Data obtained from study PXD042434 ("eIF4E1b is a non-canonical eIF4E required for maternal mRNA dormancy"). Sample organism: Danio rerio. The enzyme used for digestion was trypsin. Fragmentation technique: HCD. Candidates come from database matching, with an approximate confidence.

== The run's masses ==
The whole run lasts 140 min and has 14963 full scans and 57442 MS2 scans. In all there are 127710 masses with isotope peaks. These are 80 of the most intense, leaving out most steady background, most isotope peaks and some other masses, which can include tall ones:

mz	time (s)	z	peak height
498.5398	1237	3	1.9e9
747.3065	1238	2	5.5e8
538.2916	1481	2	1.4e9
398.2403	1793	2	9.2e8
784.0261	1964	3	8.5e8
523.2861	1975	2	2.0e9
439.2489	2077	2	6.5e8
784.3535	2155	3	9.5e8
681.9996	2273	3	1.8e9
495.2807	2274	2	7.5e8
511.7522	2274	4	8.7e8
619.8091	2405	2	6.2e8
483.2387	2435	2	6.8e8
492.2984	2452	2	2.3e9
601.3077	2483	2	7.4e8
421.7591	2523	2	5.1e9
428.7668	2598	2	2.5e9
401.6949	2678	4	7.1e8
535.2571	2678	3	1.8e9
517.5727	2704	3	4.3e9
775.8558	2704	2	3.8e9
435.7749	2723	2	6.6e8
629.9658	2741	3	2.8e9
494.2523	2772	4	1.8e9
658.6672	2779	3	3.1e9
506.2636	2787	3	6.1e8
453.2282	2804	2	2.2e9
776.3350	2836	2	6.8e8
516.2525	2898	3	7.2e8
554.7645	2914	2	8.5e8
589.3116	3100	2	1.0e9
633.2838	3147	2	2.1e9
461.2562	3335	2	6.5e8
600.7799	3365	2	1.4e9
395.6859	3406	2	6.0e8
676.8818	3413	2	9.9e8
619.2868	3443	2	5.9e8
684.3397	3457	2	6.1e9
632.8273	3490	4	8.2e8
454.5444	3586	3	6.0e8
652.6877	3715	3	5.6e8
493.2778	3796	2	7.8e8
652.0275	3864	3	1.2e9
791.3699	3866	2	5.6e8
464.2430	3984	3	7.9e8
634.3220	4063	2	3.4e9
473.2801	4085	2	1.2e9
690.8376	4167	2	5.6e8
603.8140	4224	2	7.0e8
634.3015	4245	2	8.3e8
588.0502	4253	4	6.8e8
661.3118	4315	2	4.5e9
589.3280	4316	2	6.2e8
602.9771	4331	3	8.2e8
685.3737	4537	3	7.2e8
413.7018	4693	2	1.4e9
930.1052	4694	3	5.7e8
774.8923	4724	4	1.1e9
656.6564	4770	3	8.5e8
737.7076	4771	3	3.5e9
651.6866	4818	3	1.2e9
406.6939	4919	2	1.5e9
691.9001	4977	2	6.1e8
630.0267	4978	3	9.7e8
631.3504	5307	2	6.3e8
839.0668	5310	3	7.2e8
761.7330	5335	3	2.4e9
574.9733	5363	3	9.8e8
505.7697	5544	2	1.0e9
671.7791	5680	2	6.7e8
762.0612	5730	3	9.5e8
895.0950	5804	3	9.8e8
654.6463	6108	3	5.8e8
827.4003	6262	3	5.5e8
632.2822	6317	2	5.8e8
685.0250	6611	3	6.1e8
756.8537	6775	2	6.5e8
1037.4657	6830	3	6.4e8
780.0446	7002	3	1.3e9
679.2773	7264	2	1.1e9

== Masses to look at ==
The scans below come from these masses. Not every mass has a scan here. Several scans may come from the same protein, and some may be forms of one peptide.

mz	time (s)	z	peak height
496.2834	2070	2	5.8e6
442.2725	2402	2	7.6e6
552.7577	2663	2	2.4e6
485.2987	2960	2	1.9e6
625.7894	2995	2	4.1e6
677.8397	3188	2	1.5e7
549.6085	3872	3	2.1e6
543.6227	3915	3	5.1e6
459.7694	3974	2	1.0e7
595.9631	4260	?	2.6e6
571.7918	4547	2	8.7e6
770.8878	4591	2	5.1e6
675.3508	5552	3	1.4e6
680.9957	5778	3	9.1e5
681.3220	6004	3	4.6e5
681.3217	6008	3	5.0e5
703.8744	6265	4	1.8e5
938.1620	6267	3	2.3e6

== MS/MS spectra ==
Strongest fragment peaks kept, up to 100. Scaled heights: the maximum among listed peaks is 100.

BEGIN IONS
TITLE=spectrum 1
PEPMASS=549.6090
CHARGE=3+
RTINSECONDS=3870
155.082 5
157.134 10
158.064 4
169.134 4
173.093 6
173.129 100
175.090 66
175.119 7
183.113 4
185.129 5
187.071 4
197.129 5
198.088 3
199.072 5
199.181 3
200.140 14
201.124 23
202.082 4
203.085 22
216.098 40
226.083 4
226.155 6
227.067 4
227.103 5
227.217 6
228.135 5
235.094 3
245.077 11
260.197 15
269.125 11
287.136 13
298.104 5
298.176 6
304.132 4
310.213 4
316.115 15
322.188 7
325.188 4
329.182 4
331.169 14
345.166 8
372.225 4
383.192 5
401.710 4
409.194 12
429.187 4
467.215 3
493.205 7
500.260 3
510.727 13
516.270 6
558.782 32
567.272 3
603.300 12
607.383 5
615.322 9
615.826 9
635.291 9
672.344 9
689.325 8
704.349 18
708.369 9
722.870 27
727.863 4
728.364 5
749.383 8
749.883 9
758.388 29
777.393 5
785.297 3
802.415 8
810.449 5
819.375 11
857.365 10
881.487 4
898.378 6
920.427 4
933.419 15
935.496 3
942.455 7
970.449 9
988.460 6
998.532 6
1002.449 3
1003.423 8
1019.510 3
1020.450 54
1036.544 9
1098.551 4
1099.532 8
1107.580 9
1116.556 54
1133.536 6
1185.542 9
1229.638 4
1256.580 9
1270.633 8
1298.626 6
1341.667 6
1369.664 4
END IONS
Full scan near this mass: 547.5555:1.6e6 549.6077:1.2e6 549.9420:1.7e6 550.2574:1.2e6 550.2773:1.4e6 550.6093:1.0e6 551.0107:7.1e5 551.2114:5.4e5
Suggested sequence: MATNLPVREPEC[+45.9877]LK
How sure: fairly confident, 90%
Also possible: -
Peak assignments:
175.09 → a2
203.09 → b2
260.20 → y2
269.13 → internal ATN-H2O
287.14 → internal ATN
304.13 → b3
310.21 → internal LPV
325.19 → internal NLP
329.18 → internal TNL
409.19 → y3
558.78 → y9²⁺
615.32 → y10²⁺
615.83 → y10²⁺ iso1
635.29 → y5
672.34 → y11²⁺
708.37 → internal PVREPE
722.87 → y12²⁺
749.38 → y13-H2O²⁺
749.88 → y13-H2O²⁺ iso1
758.39 → y13²⁺
920.43 → y7
1019.51 → y8
1098.55 → y9-H2O
1099.53 → y9-NH3
1116.56 → y9
1229.64 → y10
Likely co-fragmented peptide: SLEDAISNDTSGHFR, 3+, precursor 550.26. Ions: y1 175.12, b2 201.12, y2 322.19, y4 516.27, y5 603.30, y6 704.35, y7 819.38, y8 933.42, y9 1020.45, y10 1133.54

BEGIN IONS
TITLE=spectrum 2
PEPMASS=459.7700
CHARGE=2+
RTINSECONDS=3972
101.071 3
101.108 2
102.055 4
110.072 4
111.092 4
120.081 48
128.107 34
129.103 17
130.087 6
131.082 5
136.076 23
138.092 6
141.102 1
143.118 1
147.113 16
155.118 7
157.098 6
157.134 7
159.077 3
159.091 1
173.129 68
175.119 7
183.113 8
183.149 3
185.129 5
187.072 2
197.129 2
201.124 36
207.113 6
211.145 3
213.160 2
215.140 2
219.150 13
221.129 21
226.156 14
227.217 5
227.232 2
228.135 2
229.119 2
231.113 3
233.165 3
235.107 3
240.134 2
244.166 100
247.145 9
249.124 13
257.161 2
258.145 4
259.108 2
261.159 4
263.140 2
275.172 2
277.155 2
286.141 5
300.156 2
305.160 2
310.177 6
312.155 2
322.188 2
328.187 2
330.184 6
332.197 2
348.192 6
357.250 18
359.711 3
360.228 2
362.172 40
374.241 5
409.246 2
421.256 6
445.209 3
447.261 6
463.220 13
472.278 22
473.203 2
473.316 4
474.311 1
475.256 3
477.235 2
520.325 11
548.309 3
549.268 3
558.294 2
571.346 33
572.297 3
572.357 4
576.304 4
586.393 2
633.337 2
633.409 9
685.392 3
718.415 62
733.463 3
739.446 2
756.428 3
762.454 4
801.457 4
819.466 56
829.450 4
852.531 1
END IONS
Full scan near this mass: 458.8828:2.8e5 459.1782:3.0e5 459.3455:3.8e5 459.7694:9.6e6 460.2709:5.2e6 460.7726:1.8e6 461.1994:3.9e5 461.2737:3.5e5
Suggested sequence: VTFVDLPK
How sure: confident, 99%
Also possible: -
Peak assignments:
101.11 → Imm-K
120.08 → Imm-F
129.10 → y1-H2O
130.09 → y1-NH3
147.11 → y1
173.13 → a2
183.11 → b2-H2O
183.15 → internal LP-CO
201.12 → b2
211.15 → internal LP
219.15 → internal FV-CO
221.13 → internal TF-CO
226.16 → y2-H2O
229.12 → internal DL
231.11 → internal TF-H2O
244.17 → y2
247.15 → internal FV
249.12 → internal TF
328.19 → internal VDL
330.18 → b3-H2O
348.19 → b3
357.25 → y3
359.71 → y6²⁺
362.17 → internal FVD
447.26 → b4
463.22 → internal TFVD
472.28 → y4
475.26 → internal FVDL
571.35 → y5
718.42 → y6
801.46 → y7-H2O
819.47 → y7
Likely co-fragmented peptide: VGEIVVFR, 2+, precursor 459.77. Ions: b2 157.10, y1 175.12, b3 286.14, y2 322.19, y3 421.26, y4 520.33, y5 633.41, y6 762.45

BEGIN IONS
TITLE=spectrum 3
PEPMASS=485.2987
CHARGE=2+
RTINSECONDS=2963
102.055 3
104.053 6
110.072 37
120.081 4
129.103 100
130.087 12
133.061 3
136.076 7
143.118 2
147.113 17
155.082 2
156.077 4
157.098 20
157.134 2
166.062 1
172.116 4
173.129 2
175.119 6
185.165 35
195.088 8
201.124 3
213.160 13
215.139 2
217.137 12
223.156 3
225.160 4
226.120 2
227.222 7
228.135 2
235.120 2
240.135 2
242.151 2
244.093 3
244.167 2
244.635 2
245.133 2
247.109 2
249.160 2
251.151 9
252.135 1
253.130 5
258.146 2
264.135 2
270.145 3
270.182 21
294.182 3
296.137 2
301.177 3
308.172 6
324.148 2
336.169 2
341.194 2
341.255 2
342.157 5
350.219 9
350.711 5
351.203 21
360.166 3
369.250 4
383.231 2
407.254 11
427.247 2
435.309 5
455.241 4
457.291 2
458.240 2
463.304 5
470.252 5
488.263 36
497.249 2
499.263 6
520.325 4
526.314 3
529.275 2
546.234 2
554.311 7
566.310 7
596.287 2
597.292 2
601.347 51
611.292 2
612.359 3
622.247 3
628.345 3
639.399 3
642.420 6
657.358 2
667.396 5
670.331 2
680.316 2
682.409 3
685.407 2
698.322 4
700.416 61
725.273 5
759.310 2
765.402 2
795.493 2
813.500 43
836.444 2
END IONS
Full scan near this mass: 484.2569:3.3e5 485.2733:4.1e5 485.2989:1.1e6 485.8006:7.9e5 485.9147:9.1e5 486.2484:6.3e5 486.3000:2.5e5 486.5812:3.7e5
Suggested sequence: GVIVLHGFK
How sure: confident, 99%
Also possible: -
Peak assignments:
110.07 → Imm-H
120.08 → Imm-F
129.10 → a2
130.09 → y1-NH3
147.11 → y1
157.10 → b2
185.17 → internal VI-CO
195.09 → internal HG
213.16 → internal VI
223.16 → internal LH-CO
244.64 → y4²⁺
251.15 → internal LH
270.18 → b3
294.18 → y2
301.18 → y5²⁺
308.17 → internal LHG
341.26 → a4
342.16 → internal HGF
350.22 → internal VLH
350.71 → y6²⁺
351.20 → y3
369.25 → b4
407.25 → y7²⁺
455.24 → internal LHGF
463.30 → internal IVLH
470.25 → y4-H2O
488.26 → y4
601.35 → y5
700.42 → y6
813.50 → y7

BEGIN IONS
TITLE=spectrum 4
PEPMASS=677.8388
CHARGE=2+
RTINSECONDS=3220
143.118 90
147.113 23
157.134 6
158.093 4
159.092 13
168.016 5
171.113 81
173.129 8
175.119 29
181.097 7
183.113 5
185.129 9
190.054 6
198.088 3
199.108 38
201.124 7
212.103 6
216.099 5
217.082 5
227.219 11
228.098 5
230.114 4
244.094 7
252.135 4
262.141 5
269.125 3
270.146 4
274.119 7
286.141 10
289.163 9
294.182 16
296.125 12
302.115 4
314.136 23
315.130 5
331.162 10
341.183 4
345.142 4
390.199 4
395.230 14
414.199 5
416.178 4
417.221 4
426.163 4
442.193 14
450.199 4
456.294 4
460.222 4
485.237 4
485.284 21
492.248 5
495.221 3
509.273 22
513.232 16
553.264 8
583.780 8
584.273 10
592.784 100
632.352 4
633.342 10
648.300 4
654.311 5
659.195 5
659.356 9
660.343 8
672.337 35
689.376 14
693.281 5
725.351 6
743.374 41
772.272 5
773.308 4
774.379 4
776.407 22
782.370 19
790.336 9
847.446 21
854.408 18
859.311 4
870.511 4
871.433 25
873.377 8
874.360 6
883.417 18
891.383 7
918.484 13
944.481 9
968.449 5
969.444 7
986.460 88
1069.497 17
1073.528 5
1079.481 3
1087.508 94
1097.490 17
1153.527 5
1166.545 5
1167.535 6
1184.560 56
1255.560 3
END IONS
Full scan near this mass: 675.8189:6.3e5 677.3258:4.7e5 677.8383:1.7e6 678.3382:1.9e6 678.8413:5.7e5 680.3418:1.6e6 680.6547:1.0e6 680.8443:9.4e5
Suggested sequence: AVPTDQAYNTFK
How sure: confident, 99%
Also possible: -
Peak assignments:
143.12 → a2
147.11 → y1
171.11 → b2
181.10 → internal PT-H2O
198.09 → internal NT-H2O
199.11 → internal PT
216.10 → internal NT
217.08 → internal TD
244.09 → internal DQ
294.18 → y2
296.13 → internal PTD-H2O
314.14 → internal PTD
315.13 → internal DQA
345.14 → internal TDQ
395.23 → y3
416.18 → internal TDQA
442.19 → internal PTDQ
450.20 → internal AYNT
492.25 → y4-NH3
509.27 → y4
513.23 → internal PTDQA
583.78 → y10-H2O²⁺
584.27 → y10-NH3²⁺
592.78 → y10²⁺
672.34 → y5
743.37 → y6
854.41 → y7-NH3
871.43 → y7
968.45 → y8-H2O
986.46 → y8
1069.50 → y9-H2O
1087.51 → y9
1166.55 → y10-H2O
1167.54 → y10-NH3
1184.56 → y10

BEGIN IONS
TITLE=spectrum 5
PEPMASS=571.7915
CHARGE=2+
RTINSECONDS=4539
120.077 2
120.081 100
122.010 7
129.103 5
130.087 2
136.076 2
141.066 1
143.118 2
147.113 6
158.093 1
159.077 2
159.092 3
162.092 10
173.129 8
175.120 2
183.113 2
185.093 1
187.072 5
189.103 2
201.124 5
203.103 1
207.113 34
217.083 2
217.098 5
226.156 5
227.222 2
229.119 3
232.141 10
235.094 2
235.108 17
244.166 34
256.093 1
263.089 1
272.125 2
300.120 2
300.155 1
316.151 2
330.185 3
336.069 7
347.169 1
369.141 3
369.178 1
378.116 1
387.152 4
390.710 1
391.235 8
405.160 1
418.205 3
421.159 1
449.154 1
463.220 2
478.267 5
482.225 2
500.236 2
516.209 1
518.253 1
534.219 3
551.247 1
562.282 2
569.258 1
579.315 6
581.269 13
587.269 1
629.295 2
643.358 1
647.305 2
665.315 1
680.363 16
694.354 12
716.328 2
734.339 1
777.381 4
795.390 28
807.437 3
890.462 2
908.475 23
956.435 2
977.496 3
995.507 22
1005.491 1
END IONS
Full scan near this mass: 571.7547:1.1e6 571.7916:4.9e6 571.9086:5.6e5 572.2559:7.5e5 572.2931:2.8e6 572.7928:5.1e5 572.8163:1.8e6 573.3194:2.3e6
Suggested sequence: FSLDTTSFPK
How sure: confident, 99%
Also possible: -
Peak assignments:
120.08 → Imm-F
129.10 → y1-H2O
130.09 → y1-NH3
147.11 → y1
173.13 → internal SL-CO
183.11 → internal SL-H2O
185.09 → internal TT-H2O
201.12 → internal SL
203.10 → internal TT
207.11 → a2
217.08 → internal DT
217.10 → b2-H2O
226.16 → y2-H2O
229.12 → internal LD
235.11 → b2
244.17 → y2
316.15 → internal SLD
330.19 → b3-H2O
391.24 → y3
405.16 → internal DTTS
463.22 → b4
478.27 → y4
579.32 → y5
647.31 → b6-H2O
665.32 → b6
680.36 → y6
734.34 → b7-H2O
777.38 → y7-H2O
795.39 → y7
890.46 → y8-H2O
908.48 → y8
977.50 → y9-H2O
995.51 → y9

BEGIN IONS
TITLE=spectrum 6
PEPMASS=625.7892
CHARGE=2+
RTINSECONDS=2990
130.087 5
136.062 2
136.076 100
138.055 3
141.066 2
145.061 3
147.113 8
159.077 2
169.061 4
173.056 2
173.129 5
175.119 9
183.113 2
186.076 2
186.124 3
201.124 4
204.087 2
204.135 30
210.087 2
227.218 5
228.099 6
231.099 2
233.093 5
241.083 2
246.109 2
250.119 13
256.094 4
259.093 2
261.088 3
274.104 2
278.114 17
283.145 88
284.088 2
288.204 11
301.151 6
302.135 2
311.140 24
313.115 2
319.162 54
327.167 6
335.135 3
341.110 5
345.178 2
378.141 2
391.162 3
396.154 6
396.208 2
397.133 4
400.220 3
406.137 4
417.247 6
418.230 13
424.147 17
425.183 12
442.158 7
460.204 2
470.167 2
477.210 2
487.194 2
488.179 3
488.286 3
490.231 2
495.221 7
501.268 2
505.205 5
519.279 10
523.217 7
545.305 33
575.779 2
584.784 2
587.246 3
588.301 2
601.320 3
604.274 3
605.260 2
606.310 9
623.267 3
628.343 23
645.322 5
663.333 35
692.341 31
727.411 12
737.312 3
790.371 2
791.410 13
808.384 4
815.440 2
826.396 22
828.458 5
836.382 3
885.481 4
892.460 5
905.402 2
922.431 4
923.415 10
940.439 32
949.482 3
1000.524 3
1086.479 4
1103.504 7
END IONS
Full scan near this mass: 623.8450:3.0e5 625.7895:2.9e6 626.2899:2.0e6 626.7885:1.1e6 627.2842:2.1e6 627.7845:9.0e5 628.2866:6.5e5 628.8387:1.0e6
Suggested sequence: FYDYGSTVNGK
How sure: confident, 98%
Also possible: -
Peak assignments:
130.09 → y1-NH3
136.08 → Imm-Y
147.11 → y1
186.12 → y2-H2O
204.14 → y2
228.10 → internal GST-H2O
246.11 → internal GST
283.15 → a2
301.15 → y3-NH3
311.14 → b2
345.18 → internal GSTV
400.22 → y4-NH3
417.25 → y4
501.27 → y5-NH3
588.30 → y6-NH3
645.32 → y7-NH3
808.38 → y8-NH3
922.43 → y9-H2O
923.42 → y9-NH3
940.44 → y9
1086.48 → y10-NH3
1103.50 → y10

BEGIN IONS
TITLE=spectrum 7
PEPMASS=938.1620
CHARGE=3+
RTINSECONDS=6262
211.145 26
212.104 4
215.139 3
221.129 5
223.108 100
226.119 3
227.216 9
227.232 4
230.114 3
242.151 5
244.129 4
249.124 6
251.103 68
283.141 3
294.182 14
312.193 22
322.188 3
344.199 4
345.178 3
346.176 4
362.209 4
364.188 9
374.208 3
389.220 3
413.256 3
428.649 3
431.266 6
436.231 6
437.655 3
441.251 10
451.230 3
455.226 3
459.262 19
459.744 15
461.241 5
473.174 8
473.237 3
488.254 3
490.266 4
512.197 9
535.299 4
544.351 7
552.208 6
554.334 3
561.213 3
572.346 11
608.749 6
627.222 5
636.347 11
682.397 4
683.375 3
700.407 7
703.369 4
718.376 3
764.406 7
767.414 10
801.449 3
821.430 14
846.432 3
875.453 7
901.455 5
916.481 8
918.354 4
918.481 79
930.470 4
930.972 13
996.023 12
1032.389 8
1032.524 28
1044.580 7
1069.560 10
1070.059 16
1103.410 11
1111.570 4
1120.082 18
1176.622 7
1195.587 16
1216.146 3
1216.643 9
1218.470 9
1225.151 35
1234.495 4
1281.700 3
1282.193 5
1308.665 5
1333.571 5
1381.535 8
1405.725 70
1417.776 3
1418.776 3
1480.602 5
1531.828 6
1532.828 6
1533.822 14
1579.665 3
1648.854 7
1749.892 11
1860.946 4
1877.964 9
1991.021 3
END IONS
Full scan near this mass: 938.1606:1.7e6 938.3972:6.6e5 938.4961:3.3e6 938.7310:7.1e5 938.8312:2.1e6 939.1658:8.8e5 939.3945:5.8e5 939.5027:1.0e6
Suggested sequence: SYLPLTFIQTDKPLYNPGQTVNFR
How sure: confident, 99%
Also possible: -
Peak assignments:
211.15 → internal LP
212.10 → internal NP
215.14 → internal LT
221.13 → internal TF-CO
223.11 → a2
230.11 → internal QT
242.15 → internal IQ
244.13 → internal DK
249.12 → internal TF
251.10 → b2
283.14 → internal PGQ
294.18 → internal PLT-H2O
312.19 → internal PLT
322.19 → y2
344.20 → internal LTF-H2O
345.18 → internal TDK
346.18 → b3-H2O
362.21 → internal LTF
364.19 → b3
374.21 → internal YLP
389.22 → internal FIQ
436.23 → y3
451.23 → y8-NH3²⁺
459.26 → internal PLTF
459.74 → y8²⁺
461.24 → b4
473.24 → internal QTDK
488.25 → internal PLYN
490.27 → internal TFIQ
535.30 → y4
572.35 → internal PLTFI
636.35 → y5
700.41 → internal PLTFIQ
703.37 → y12²⁺
764.41 → y6
767.41 → y13²⁺
821.43 → y7
875.45 → y15²⁺
901.46 → y8-NH3
918.48 → y8
930.47 → y16-H2O²⁺
930.97 → y16-NH3²⁺
996.02 → y17²⁺
1032.52 → y9
1069.56 → y18²⁺
1070.06 → y18²⁺ iso1
1111.57 → y19-NH3²⁺
1120.08 → y19²⁺
1176.62 → y20²⁺
1195.59 → y10
1216.15 → y21-H2O²⁺
1216.64 → y21-NH3²⁺
1225.15 → y21²⁺
1281.70 → y22²⁺
1282.19 → y22²⁺ iso1
1308.67 → y11
1405.73 → y12
1533.82 → y13
1648.85 → y14
1749.89 → y15
1877.96 → y16

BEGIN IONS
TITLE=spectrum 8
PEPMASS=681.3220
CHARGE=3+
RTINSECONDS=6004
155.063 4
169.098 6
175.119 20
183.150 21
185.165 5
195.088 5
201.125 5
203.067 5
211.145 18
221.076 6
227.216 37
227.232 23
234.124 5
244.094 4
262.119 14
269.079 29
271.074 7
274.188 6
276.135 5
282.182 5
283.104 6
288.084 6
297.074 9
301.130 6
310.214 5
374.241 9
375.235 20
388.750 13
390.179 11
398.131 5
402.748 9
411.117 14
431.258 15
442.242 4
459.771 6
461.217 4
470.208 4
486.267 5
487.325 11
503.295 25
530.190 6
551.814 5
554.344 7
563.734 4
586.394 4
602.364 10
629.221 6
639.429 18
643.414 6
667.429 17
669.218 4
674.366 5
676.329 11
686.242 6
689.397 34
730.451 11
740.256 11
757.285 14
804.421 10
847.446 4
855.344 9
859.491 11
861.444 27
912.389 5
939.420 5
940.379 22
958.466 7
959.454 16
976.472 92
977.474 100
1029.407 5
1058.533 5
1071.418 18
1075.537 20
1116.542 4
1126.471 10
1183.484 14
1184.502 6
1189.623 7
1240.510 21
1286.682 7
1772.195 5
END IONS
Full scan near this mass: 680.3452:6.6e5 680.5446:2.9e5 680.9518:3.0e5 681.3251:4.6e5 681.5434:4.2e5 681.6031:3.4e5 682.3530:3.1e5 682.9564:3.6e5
Suggested sequence: C[+45.9877]FNFQAPLVN[+0.9840]GDSVQTVR
How sure: fairly confident, 90%
Also possible: -
Peak assignments:
175.12 → y1
269.08 → a2
274.19 → y2
282.18 → internal APL
288.08 → internal N[+0.9840]GD
297.07 → b2
310.21 → internal PLV
375.24 → y3
390.18 → internal NFQ
411.12 → b3
461.22 → internal NFQA
486.27 → y4-NH3
503.30 → y4
602.36 → y5
669.22 → b5-NH3
686.24 → b5
689.40 → y6
740.26 → b6-NH3
757.29 → b6
804.42 → y7
861.44 → y8
958.47 → y9-H2O
959.45 → y9-NH3
976.47 → y9
977.47 → y9 iso1
1075.54 → y10

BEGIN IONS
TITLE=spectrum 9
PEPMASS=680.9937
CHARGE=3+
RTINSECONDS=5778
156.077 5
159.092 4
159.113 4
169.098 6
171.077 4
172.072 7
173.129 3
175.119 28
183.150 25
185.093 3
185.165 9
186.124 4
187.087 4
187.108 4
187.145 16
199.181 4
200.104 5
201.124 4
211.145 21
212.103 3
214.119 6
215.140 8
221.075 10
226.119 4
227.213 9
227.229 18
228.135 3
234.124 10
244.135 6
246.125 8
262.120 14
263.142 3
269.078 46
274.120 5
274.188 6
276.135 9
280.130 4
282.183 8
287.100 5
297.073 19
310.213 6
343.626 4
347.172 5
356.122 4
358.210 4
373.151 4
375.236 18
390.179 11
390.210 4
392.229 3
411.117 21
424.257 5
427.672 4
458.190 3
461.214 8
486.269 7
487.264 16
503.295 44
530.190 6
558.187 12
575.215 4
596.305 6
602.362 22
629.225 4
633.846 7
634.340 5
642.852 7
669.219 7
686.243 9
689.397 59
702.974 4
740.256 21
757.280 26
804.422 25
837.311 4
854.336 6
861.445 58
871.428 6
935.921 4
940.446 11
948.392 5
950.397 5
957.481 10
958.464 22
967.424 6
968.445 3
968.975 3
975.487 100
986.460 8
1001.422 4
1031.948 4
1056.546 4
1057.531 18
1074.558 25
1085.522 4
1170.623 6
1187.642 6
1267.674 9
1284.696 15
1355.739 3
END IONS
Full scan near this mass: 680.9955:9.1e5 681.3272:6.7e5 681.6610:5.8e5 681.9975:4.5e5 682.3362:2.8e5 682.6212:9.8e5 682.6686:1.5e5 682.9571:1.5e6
Against scan 8, the neutral mass is about 0.98 Da lighter. The peaks in common include that scan's y1, y2, y3, y4, y5, y6, y7 and y8. Moved by the same mass: scan 8's y9 to 975.49, y10 to 1074.56.
Suggested sequence: C[+45.9877]FNFQAPLVNGDSVQTVR
How sure: fairly confident, 90%
Also possible: -
Peak assignments:
159.11 → internal SV-CO
169.10 → internal AP
172.07 → internal NG
173.13 → internal TV-CO
175.12 → y1
183.15 → internal PL-CO
186.12 → internal VN-CO
187.11 → internal SV
200.10 → internal QA
201.12 → internal TV
211.15 → internal PL
214.12 → internal VN
228.14 → internal VQ
234.12 → internal FN-CO
262.12 → internal FN
269.08 → a2
274.19 → y2
276.14 → internal FQ
282.18 → internal APL
287.10 → internal NGD
297.07 → b2
310.21 → internal PLV
347.17 → internal FQA
358.21 → y3-NH3
375.24 → y3
390.18 → internal NFQ
411.12 → b3
424.26 → internal PLVN
461.21 → internal NFQA
486.27 → y4-NH3
503.30 → y4
530.19 → a4
558.19 → b4
596.31 → internal PLVNGD
602.36 → y5
633.85 → y12-H2O²⁺
634.34 → y12-NH3²⁺
642.85 → y12²⁺
669.22 → b5-NH3
686.24 → b5
689.40 → y6
740.26 → b6-NH3
757.28 → b6
804.42 → y7
837.31 → b7-NH3
854.34 → b7
861.45 → y8
950.40 → b8-NH3
957.48 → y9-H2O
958.46 → y9-NH3
967.42 → b8
975.49 → y9
1056.55 → y10-H2O
1057.53 → y10-NH3
1074.56 → y10
1170.62 → y11-NH3
1187.64 → y11
1267.67 → y12-NH3
1284.70 → y12
1355.74 → y13

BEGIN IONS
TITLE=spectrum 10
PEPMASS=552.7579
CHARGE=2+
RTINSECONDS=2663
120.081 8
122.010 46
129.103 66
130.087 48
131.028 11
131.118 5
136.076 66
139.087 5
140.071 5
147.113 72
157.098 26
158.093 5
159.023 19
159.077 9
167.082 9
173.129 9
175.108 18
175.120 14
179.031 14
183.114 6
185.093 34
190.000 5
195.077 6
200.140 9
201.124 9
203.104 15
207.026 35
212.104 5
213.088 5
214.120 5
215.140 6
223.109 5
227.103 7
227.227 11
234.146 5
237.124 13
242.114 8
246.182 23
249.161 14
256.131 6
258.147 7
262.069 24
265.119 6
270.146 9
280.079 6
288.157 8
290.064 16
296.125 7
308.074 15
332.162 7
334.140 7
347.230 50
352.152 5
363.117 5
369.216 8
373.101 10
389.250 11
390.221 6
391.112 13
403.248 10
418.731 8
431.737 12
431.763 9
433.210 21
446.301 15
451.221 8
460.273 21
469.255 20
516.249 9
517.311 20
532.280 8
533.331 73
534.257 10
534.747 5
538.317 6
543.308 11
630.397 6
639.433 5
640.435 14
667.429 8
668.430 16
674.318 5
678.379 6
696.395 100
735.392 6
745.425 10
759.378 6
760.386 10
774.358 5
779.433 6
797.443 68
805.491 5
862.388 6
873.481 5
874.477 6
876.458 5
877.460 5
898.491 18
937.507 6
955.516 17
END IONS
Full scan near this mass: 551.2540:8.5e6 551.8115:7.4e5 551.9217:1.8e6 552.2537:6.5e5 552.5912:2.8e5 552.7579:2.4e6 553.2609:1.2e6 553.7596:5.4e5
Suggested sequence: C[+45.9877]GTTYSVTVK
How sure: fairly confident, 90%
Also possible: -
Peak assignments:
122.01 → a1
129.10 → y1-H2O
130.09 → y1-NH3
136.08 → Imm-Y
147.11 → y1
159.08 → internal GT
173.13 → internal VT-CO
175.11 → internal TT-CO
179.03 → a2
183.11 → internal VT-H2O
185.09 → internal TT-H2O
201.12 → internal VT
203.10 → internal TT
207.03 → b2
237.12 → internal TY-CO
246.18 → y2
265.12 → internal TY
270.15 → internal SVT-H2O
280.08 → a3
288.16 → internal SVT
290.06 → b3-H2O
308.07 → b3
334.14 → internal TYS-H2O
347.23 → y3
352.15 → internal TYS
390.22 → y7-H2O²⁺
391.11 → b4-H2O
446.30 → y4
451.22 → internal TYSV
469.26 → y9-H2O²⁺
533.33 → y5
678.38 → y6-H2O
696.40 → y6
779.43 → y7-H2O
797.44 → y7
898.49 → y8
937.51 → y9-H2O
955.52 → y9

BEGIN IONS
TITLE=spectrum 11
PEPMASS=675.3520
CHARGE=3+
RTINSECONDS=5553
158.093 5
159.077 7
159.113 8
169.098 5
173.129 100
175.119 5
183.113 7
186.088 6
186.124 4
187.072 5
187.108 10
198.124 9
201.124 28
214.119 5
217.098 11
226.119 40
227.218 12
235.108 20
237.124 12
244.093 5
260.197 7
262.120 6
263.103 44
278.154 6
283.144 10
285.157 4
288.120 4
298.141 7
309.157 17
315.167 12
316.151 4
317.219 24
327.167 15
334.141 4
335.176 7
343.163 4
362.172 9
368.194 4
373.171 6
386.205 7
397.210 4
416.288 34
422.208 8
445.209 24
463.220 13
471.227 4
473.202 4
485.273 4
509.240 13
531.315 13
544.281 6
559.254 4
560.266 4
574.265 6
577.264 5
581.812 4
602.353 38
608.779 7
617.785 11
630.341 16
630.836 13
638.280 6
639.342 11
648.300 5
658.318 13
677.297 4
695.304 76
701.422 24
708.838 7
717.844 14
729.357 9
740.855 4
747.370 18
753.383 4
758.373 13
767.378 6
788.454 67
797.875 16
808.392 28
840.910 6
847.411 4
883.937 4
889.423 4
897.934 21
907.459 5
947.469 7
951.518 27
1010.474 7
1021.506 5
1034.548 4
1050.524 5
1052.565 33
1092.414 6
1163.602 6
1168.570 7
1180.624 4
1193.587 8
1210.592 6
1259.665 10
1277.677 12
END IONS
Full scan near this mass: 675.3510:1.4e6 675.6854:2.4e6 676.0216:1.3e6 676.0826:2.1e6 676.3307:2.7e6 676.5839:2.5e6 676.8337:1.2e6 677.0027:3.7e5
Suggested sequence: FDVTVNAPQTYSVADVGLK
How sure: confident, 99%
Also possible: -
Peak assignments:
158.09 → internal NA-CO
159.08 → internal AD-CO
159.11 → y3²⁺
169.10 → internal AP
186.09 → internal NA
186.12 → internal VN-CO
187.07 → internal AD
187.11 → internal SV
198.12 → internal PQ-CO
214.12 → internal VN
226.12 → internal PQ
235.11 → a2
260.20 → y2
263.10 → b2
285.16 → internal VNA
298.14 → internal DVT-H2O
309.16 → internal PQT-H2O
315.17 → internal TVN
316.15 → internal DVT
317.22 → y3
327.17 → internal PQT
343.16 → internal ADVG
362.17 → b3
373.17 → internal SVAD
386.21 → internal TVNA
416.29 → y4
445.21 → b4-H2O
463.22 → b4
531.32 → y5
544.28 → b5-H2O
577.26 → internal PQTYS
581.81 → y11-H2O²⁺
602.35 → y6
630.34 → y12-H2O²⁺
630.84 → y12-NH3²⁺
639.34 → y12²⁺
658.32 → b6-H2O
701.42 → y7
729.36 → b7-H2O
747.37 → b7
788.45 → y8
951.52 → y9
1034.55 → y10-H2O
1052.57 → y10
1163.60 → y11-NH3
1180.62 → y11
1259.67 → y12-H2O
1277.68 → y12
Likely co-fragmented peptide: SISAENPFHNIHSVFNVIGESSGMK, 4+, precursor 676.08. Ions: b2 201.12, y2 278.15, y3 335.18, y4 422.21, y5 509.24, y6 638.28, y7 695.30, y8 808.39, y9 907.46, y10 1021.51, y11 1168.57, b11 1210.59

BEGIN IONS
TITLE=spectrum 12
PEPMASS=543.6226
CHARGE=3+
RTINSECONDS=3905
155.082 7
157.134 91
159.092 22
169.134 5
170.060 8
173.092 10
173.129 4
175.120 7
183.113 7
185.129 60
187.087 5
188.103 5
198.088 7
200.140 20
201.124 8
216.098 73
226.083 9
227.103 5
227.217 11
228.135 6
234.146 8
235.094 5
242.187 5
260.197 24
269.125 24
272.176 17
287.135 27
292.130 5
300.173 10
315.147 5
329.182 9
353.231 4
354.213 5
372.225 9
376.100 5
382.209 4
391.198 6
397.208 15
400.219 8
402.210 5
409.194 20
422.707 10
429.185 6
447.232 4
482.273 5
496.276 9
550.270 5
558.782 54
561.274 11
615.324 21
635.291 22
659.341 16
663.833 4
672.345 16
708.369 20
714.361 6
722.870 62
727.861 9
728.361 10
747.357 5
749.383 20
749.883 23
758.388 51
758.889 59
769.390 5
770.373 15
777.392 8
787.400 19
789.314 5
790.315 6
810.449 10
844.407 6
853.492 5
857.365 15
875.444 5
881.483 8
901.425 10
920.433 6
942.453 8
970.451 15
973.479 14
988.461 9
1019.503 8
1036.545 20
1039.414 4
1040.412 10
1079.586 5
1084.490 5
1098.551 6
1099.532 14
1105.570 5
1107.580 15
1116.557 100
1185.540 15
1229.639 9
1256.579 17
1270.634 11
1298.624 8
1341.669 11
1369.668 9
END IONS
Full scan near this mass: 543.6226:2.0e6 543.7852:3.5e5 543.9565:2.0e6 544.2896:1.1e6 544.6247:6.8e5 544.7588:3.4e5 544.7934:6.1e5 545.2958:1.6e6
Suggested sequence: IATNLPVREPEC[+45.9877]LK
How sure: fairly confident, 90%
Also possible: -
Peak assignments:
155.08 → internal AT-H2O
157.13 → a2
173.09 → internal AT
185.13 → b2
188.10 → internal TN-CO
198.09 → internal TN-H2O
200.14 → internal NL-CO
216.10 → internal TN
227.10 → internal EP
228.14 → internal NL
242.19 → y2-H2O
260.20 → y2
269.13 → internal ATN-H2O
287.14 → internal ATN
329.18 → internal TNL
353.23 → internal PVR
372.23 → a4
376.10 → internal PEC[+45.9877]
382.21 → b4-H2O
400.22 → b4
409.19 → y3
482.27 → internal PVRE
496.28 → b5-NH3
550.27 → y9-NH3²⁺
558.78 → y9²⁺
615.32 → y10²⁺
635.29 → y5
663.83 → y11-NH3²⁺
672.35 → y11²⁺
708.37 → internal PVREPE
714.36 → y12-NH3²⁺
722.87 → y12²⁺
749.38 → y13-H2O²⁺
749.88 → y13-H2O²⁺ iso1
758.39 → y13²⁺
758.89 → y13²⁺ iso1
920.43 → y7
1019.50 → y8
1098.55 → y9-H2O
1099.53 → y9-NH3
1116.56 → y9
1229.64 → y10
1341.67 → a12
1369.67 → b12

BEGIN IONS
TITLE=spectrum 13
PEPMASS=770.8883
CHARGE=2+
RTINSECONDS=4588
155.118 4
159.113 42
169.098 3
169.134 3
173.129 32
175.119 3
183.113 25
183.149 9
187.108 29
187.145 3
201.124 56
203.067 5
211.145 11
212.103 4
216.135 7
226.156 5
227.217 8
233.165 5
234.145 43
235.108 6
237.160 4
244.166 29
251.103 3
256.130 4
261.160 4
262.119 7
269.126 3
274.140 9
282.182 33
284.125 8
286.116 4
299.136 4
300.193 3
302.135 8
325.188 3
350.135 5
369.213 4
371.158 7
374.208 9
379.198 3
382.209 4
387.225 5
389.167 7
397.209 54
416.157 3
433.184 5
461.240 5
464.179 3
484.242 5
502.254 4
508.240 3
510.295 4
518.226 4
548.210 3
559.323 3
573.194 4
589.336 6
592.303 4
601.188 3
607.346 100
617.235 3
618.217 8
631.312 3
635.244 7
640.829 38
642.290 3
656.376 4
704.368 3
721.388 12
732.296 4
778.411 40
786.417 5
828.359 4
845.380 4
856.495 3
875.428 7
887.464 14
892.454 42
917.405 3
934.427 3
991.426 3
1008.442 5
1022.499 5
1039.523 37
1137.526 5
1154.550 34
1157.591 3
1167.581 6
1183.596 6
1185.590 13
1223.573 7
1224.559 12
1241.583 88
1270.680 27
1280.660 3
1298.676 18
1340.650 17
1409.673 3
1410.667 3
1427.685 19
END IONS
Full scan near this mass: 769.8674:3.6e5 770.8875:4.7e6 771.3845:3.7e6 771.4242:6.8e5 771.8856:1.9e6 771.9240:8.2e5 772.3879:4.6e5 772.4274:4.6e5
Suggested sequence: ISVSDFNGNPIYSK
How sure: confident, 99%
Also possible: -
Peak assignments:
159.11 → internal SV-CO
169.10 → internal SV-H2O
173.13 → a2
183.11 → b2-H2O
183.15 → internal PI-CO
187.11 → internal SV
201.12 → b2
203.07 → internal SD
211.15 → internal PI
212.10 → internal NP
216.14 → y2-H2O
234.15 → y2
251.10 → internal YS
256.13 → internal SVS-H2O
262.12 → internal FN
269.13 → internal GNP
274.14 → internal SVS
282.18 → b3-H2O
284.13 → internal VSD-H2O
286.12 → internal NGN
300.19 → b3
302.14 → internal VSD
325.19 → internal NPI
350.14 → internal SDF
369.21 → b4-H2O
374.21 → internal PIY
379.20 → y3-H2O
382.21 → internal GNPI
387.23 → b4
389.17 → internal SVSD
397.21 → y3
433.18 → internal FNGN
461.24 → internal PIYS
464.18 → internal SDFN
484.24 → b5-H2O
502.25 → b5
510.30 → y4
589.34 → y5-H2O
607.35 → y5
631.31 → b6-H2O
704.37 → y6-NH3
721.39 → y6
778.41 → y7
875.43 → y8-NH3
892.45 → y8
917.41 → b9-NH3
934.43 → b9
1022.50 → y9-NH3
1039.52 → y9
1137.53 → y10-NH3
1154.55 → y10
1223.57 → y11-H2O
1224.56 → y11-NH3
1241.58 → y11
1340.65 → y12
1409.67 → y13-H2O
1410.67 → y13-NH3
1427.69 → y13

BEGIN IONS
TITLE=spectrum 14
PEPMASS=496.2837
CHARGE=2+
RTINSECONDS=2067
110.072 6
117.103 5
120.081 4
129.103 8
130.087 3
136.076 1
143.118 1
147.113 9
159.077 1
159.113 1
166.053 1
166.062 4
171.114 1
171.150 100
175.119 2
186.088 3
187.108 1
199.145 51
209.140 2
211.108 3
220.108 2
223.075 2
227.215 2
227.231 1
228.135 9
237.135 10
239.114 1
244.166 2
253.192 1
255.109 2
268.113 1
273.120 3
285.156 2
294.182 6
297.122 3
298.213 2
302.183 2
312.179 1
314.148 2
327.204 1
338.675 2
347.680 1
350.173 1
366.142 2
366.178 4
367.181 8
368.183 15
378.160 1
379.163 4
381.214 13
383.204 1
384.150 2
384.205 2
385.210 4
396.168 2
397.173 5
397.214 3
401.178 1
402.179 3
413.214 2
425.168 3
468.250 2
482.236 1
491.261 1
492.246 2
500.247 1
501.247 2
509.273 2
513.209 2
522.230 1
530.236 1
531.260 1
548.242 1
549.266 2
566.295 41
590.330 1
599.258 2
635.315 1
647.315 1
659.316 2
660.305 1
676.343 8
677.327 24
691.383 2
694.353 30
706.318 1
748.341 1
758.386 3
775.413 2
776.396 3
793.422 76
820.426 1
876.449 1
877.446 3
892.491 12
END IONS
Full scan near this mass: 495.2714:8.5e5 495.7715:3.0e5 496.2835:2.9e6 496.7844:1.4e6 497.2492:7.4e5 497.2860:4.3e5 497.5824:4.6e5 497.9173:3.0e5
Suggested sequence: VVVQGQSFK
How sure: confident, 99%
Also possible: -
Peak assignments:
120.08 → Imm-F
129.10 → y1-H2O
130.09 → y1-NH3
147.11 → y1
171.15 → a2
186.09 → internal QG
199.15 → b2
228.14 → internal VQ
255.11 → internal GQS-H2O
273.12 → internal GQS
285.16 → internal VQG
294.18 → y2
298.21 → b3
314.15 → internal QGQ
327.20 → internal VVQ
338.68 → y6-H2O²⁺
347.68 → y6²⁺
381.21 → y3
397.21 → y7²⁺
401.18 → internal QGQS
413.21 → internal VQGQ
491.26 → y4-H2O
492.25 → y4-NH3
509.27 → y4
549.27 → y5-NH3
566.30 → y5
676.34 → y6-H2O
677.33 → y6-NH3
694.35 → y6
775.41 → y7-H2O
776.40 → y7-NH3
793.42 → y7
892.49 → y8

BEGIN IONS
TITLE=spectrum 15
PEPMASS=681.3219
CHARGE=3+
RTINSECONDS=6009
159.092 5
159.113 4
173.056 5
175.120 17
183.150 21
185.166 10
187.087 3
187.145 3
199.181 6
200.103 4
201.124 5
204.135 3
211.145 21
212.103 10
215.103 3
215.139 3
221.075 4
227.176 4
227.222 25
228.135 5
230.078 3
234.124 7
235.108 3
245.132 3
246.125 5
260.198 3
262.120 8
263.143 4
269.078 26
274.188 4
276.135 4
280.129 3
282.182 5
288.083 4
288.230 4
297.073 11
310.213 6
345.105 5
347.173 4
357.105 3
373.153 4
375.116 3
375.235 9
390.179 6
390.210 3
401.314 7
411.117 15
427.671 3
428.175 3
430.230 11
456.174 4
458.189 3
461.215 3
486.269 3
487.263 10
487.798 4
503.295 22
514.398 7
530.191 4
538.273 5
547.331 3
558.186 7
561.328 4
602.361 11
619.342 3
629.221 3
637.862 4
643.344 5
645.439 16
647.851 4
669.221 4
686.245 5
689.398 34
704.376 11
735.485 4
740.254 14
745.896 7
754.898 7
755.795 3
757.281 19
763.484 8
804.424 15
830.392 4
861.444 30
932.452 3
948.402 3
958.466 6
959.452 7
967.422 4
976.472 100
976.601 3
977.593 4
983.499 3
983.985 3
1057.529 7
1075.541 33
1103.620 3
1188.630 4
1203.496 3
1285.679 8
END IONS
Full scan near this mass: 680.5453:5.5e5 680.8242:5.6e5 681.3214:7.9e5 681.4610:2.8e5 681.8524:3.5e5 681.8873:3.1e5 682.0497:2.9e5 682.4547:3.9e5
The same precursor as scan 8 and at about the same time. The peaks in common include that scan's y3, y4, y5, y6, y7, y8, y9 and y10.
Suggested sequence: C[+45.9877]FNFQAPLVN[+0.9840]GDSVQTVR
How sure: fairly confident, 90%
Also possible: -
Peak assignments:
173.06 → internal N[+0.9840]G
175.12 → y1
183.15 → internal PL-CO
200.10 → internal QA
201.12 → internal TV
211.15 → internal PL
215.10 → internal VN[+0.9840]
228.14 → internal VQ
234.12 → internal FN-CO
262.12 → internal FN
269.08 → a2
274.19 → y2
276.14 → internal FQ
282.18 → internal APL
288.08 → internal N[+0.9840]GD
297.07 → b2
310.21 → internal PLV
347.17 → internal FQA
375.12 → internal N[+0.9840]GDS
375.24 → y3
390.18 → internal NFQ
411.12 → b3
461.22 → internal NFQA
486.27 → y4-NH3
503.30 → y4
530.19 → a4
538.27 → y10²⁺
558.19 → b4
602.36 → y5
643.34 → y12²⁺
669.22 → b5-NH3
686.25 → b5
689.40 → y6
740.25 → b6-NH3
757.28 → b6
804.42 → y7
861.44 → y8
958.47 → y9-H2O
959.45 → y9-NH3
967.42 → b8
976.47 → y9
1057.53 → y10-H2O
1075.54 → y10
1188.63 → y11
1285.68 → y12

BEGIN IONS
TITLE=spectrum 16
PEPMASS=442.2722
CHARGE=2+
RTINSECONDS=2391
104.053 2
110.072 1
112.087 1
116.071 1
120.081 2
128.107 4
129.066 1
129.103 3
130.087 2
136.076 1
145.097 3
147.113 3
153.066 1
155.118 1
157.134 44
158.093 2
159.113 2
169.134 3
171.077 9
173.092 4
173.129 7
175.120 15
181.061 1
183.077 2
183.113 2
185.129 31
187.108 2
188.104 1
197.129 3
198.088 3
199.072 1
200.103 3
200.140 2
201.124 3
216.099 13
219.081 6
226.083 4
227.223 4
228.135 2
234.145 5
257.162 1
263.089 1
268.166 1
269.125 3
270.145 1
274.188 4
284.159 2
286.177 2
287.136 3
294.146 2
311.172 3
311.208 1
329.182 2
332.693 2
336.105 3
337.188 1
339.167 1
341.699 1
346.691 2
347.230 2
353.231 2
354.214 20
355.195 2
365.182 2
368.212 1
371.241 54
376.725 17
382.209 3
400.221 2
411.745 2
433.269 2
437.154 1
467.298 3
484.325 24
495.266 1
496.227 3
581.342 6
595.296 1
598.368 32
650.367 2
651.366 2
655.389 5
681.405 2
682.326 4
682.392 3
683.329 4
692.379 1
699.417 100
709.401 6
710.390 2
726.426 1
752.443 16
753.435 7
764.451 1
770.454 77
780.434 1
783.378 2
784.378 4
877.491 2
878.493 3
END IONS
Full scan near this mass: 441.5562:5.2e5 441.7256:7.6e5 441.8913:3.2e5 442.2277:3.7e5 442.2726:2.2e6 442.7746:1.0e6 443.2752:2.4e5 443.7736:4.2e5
Relative to scan 12, this peptide measures about 745.32 Da lighter. The peaks in common include scan 12's b2 and b4. Moved by the same mass: that scan's y7 to 175.12 (y1 here), y8 to 274.19 (y2 here), y9 to 371.24 (y3 here), y10 to 484.33 (y4 here).
Suggested sequence: IATNLPVR
How sure: confident, 99%
Also possible: -
Peak assignments:
112.09 → Imm-R-NH3
145.10 → internal AT-CO
157.13 → a2
158.09 → y1-NH3
169.13 → internal PV-CO
173.09 → internal AT
175.12 → y1
185.13 → b2
188.10 → internal TN-CO
197.13 → internal PV
198.09 → internal TN-H2O
200.14 → internal NL-CO
216.10 → internal TN
228.14 → internal NL
257.16 → y2-NH3
268.17 → b3-H2O
269.13 → internal ATN-H2O
274.19 → y2
286.18 → b3
287.14 → internal ATN
311.17 → internal TNL-H2O
329.18 → internal TNL
341.70 → y6-NH3²⁺
353.23 → y3-H2O
354.21 → y3-NH3
371.24 → y3
376.73 → y7-H2O²⁺
382.21 → b4-H2O
400.22 → b4
433.27 → precursor-H2O²⁺
467.30 → y4-NH3
484.33 → y4
581.34 → y5-NH3
598.37 → y5
681.41 → y6-H2O
682.39 → y6-NH3
699.42 → y6
752.44 → y7-H2O
753.44 → y7-NH3
770.45 → y7

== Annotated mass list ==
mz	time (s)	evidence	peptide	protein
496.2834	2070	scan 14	VVVQGQSFK	a2m3f
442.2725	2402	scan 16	IATNLPVR	a2m3f
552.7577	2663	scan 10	C[+45.9877]GTTYSVTVK	a2m3f
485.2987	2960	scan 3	GVIVLHGFK	a2m3f
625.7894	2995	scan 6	FYDYGSTVNGK	a2m3f (or a close relative)
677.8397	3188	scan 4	AVPTDQAYNTFK	a2m3f
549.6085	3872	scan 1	MATNLPVREPEC[+45.9877]LK	a variant or close relative of a2m3f
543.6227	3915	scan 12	IATNLPVREPEC[+45.9877]LK	a2m3f
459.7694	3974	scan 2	VTFVDLPK	a2m3f
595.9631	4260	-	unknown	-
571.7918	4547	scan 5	FSLDTTSFPK	a2m3f
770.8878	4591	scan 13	ISVSDFNGNPIYSK	a2m3f
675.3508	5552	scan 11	FDVTVNAPQTYSVADVGLK	a2m3f
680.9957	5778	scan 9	C[+45.9877]FNFQAPLVNGDSVQTVR	a2m3f
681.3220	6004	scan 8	C[+45.9877]FNFQAPLVN[+0.9840]GDSVQTVR	a2m3f
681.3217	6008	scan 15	C[+45.9877]FNFQAPLVN[+0.9840]GDSVQTVR	a2m3f
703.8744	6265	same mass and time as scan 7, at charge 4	SYLPLTFIQTDKPLYNPGQTVNFR	a2m3f
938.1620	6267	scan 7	SYLPLTFIQTDKPLYNPGQTVNFR	a2m3f

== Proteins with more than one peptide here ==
- Scans 1, 2, 3, 4, 5, 6, 7, 8, 9, 10, 11, 12, 13, 14, 15 and 16: 14 peptides of Alpha-2-macroglobulin-like protein 1 (a2m3f, A0AB32TGY7) or of its close relatives.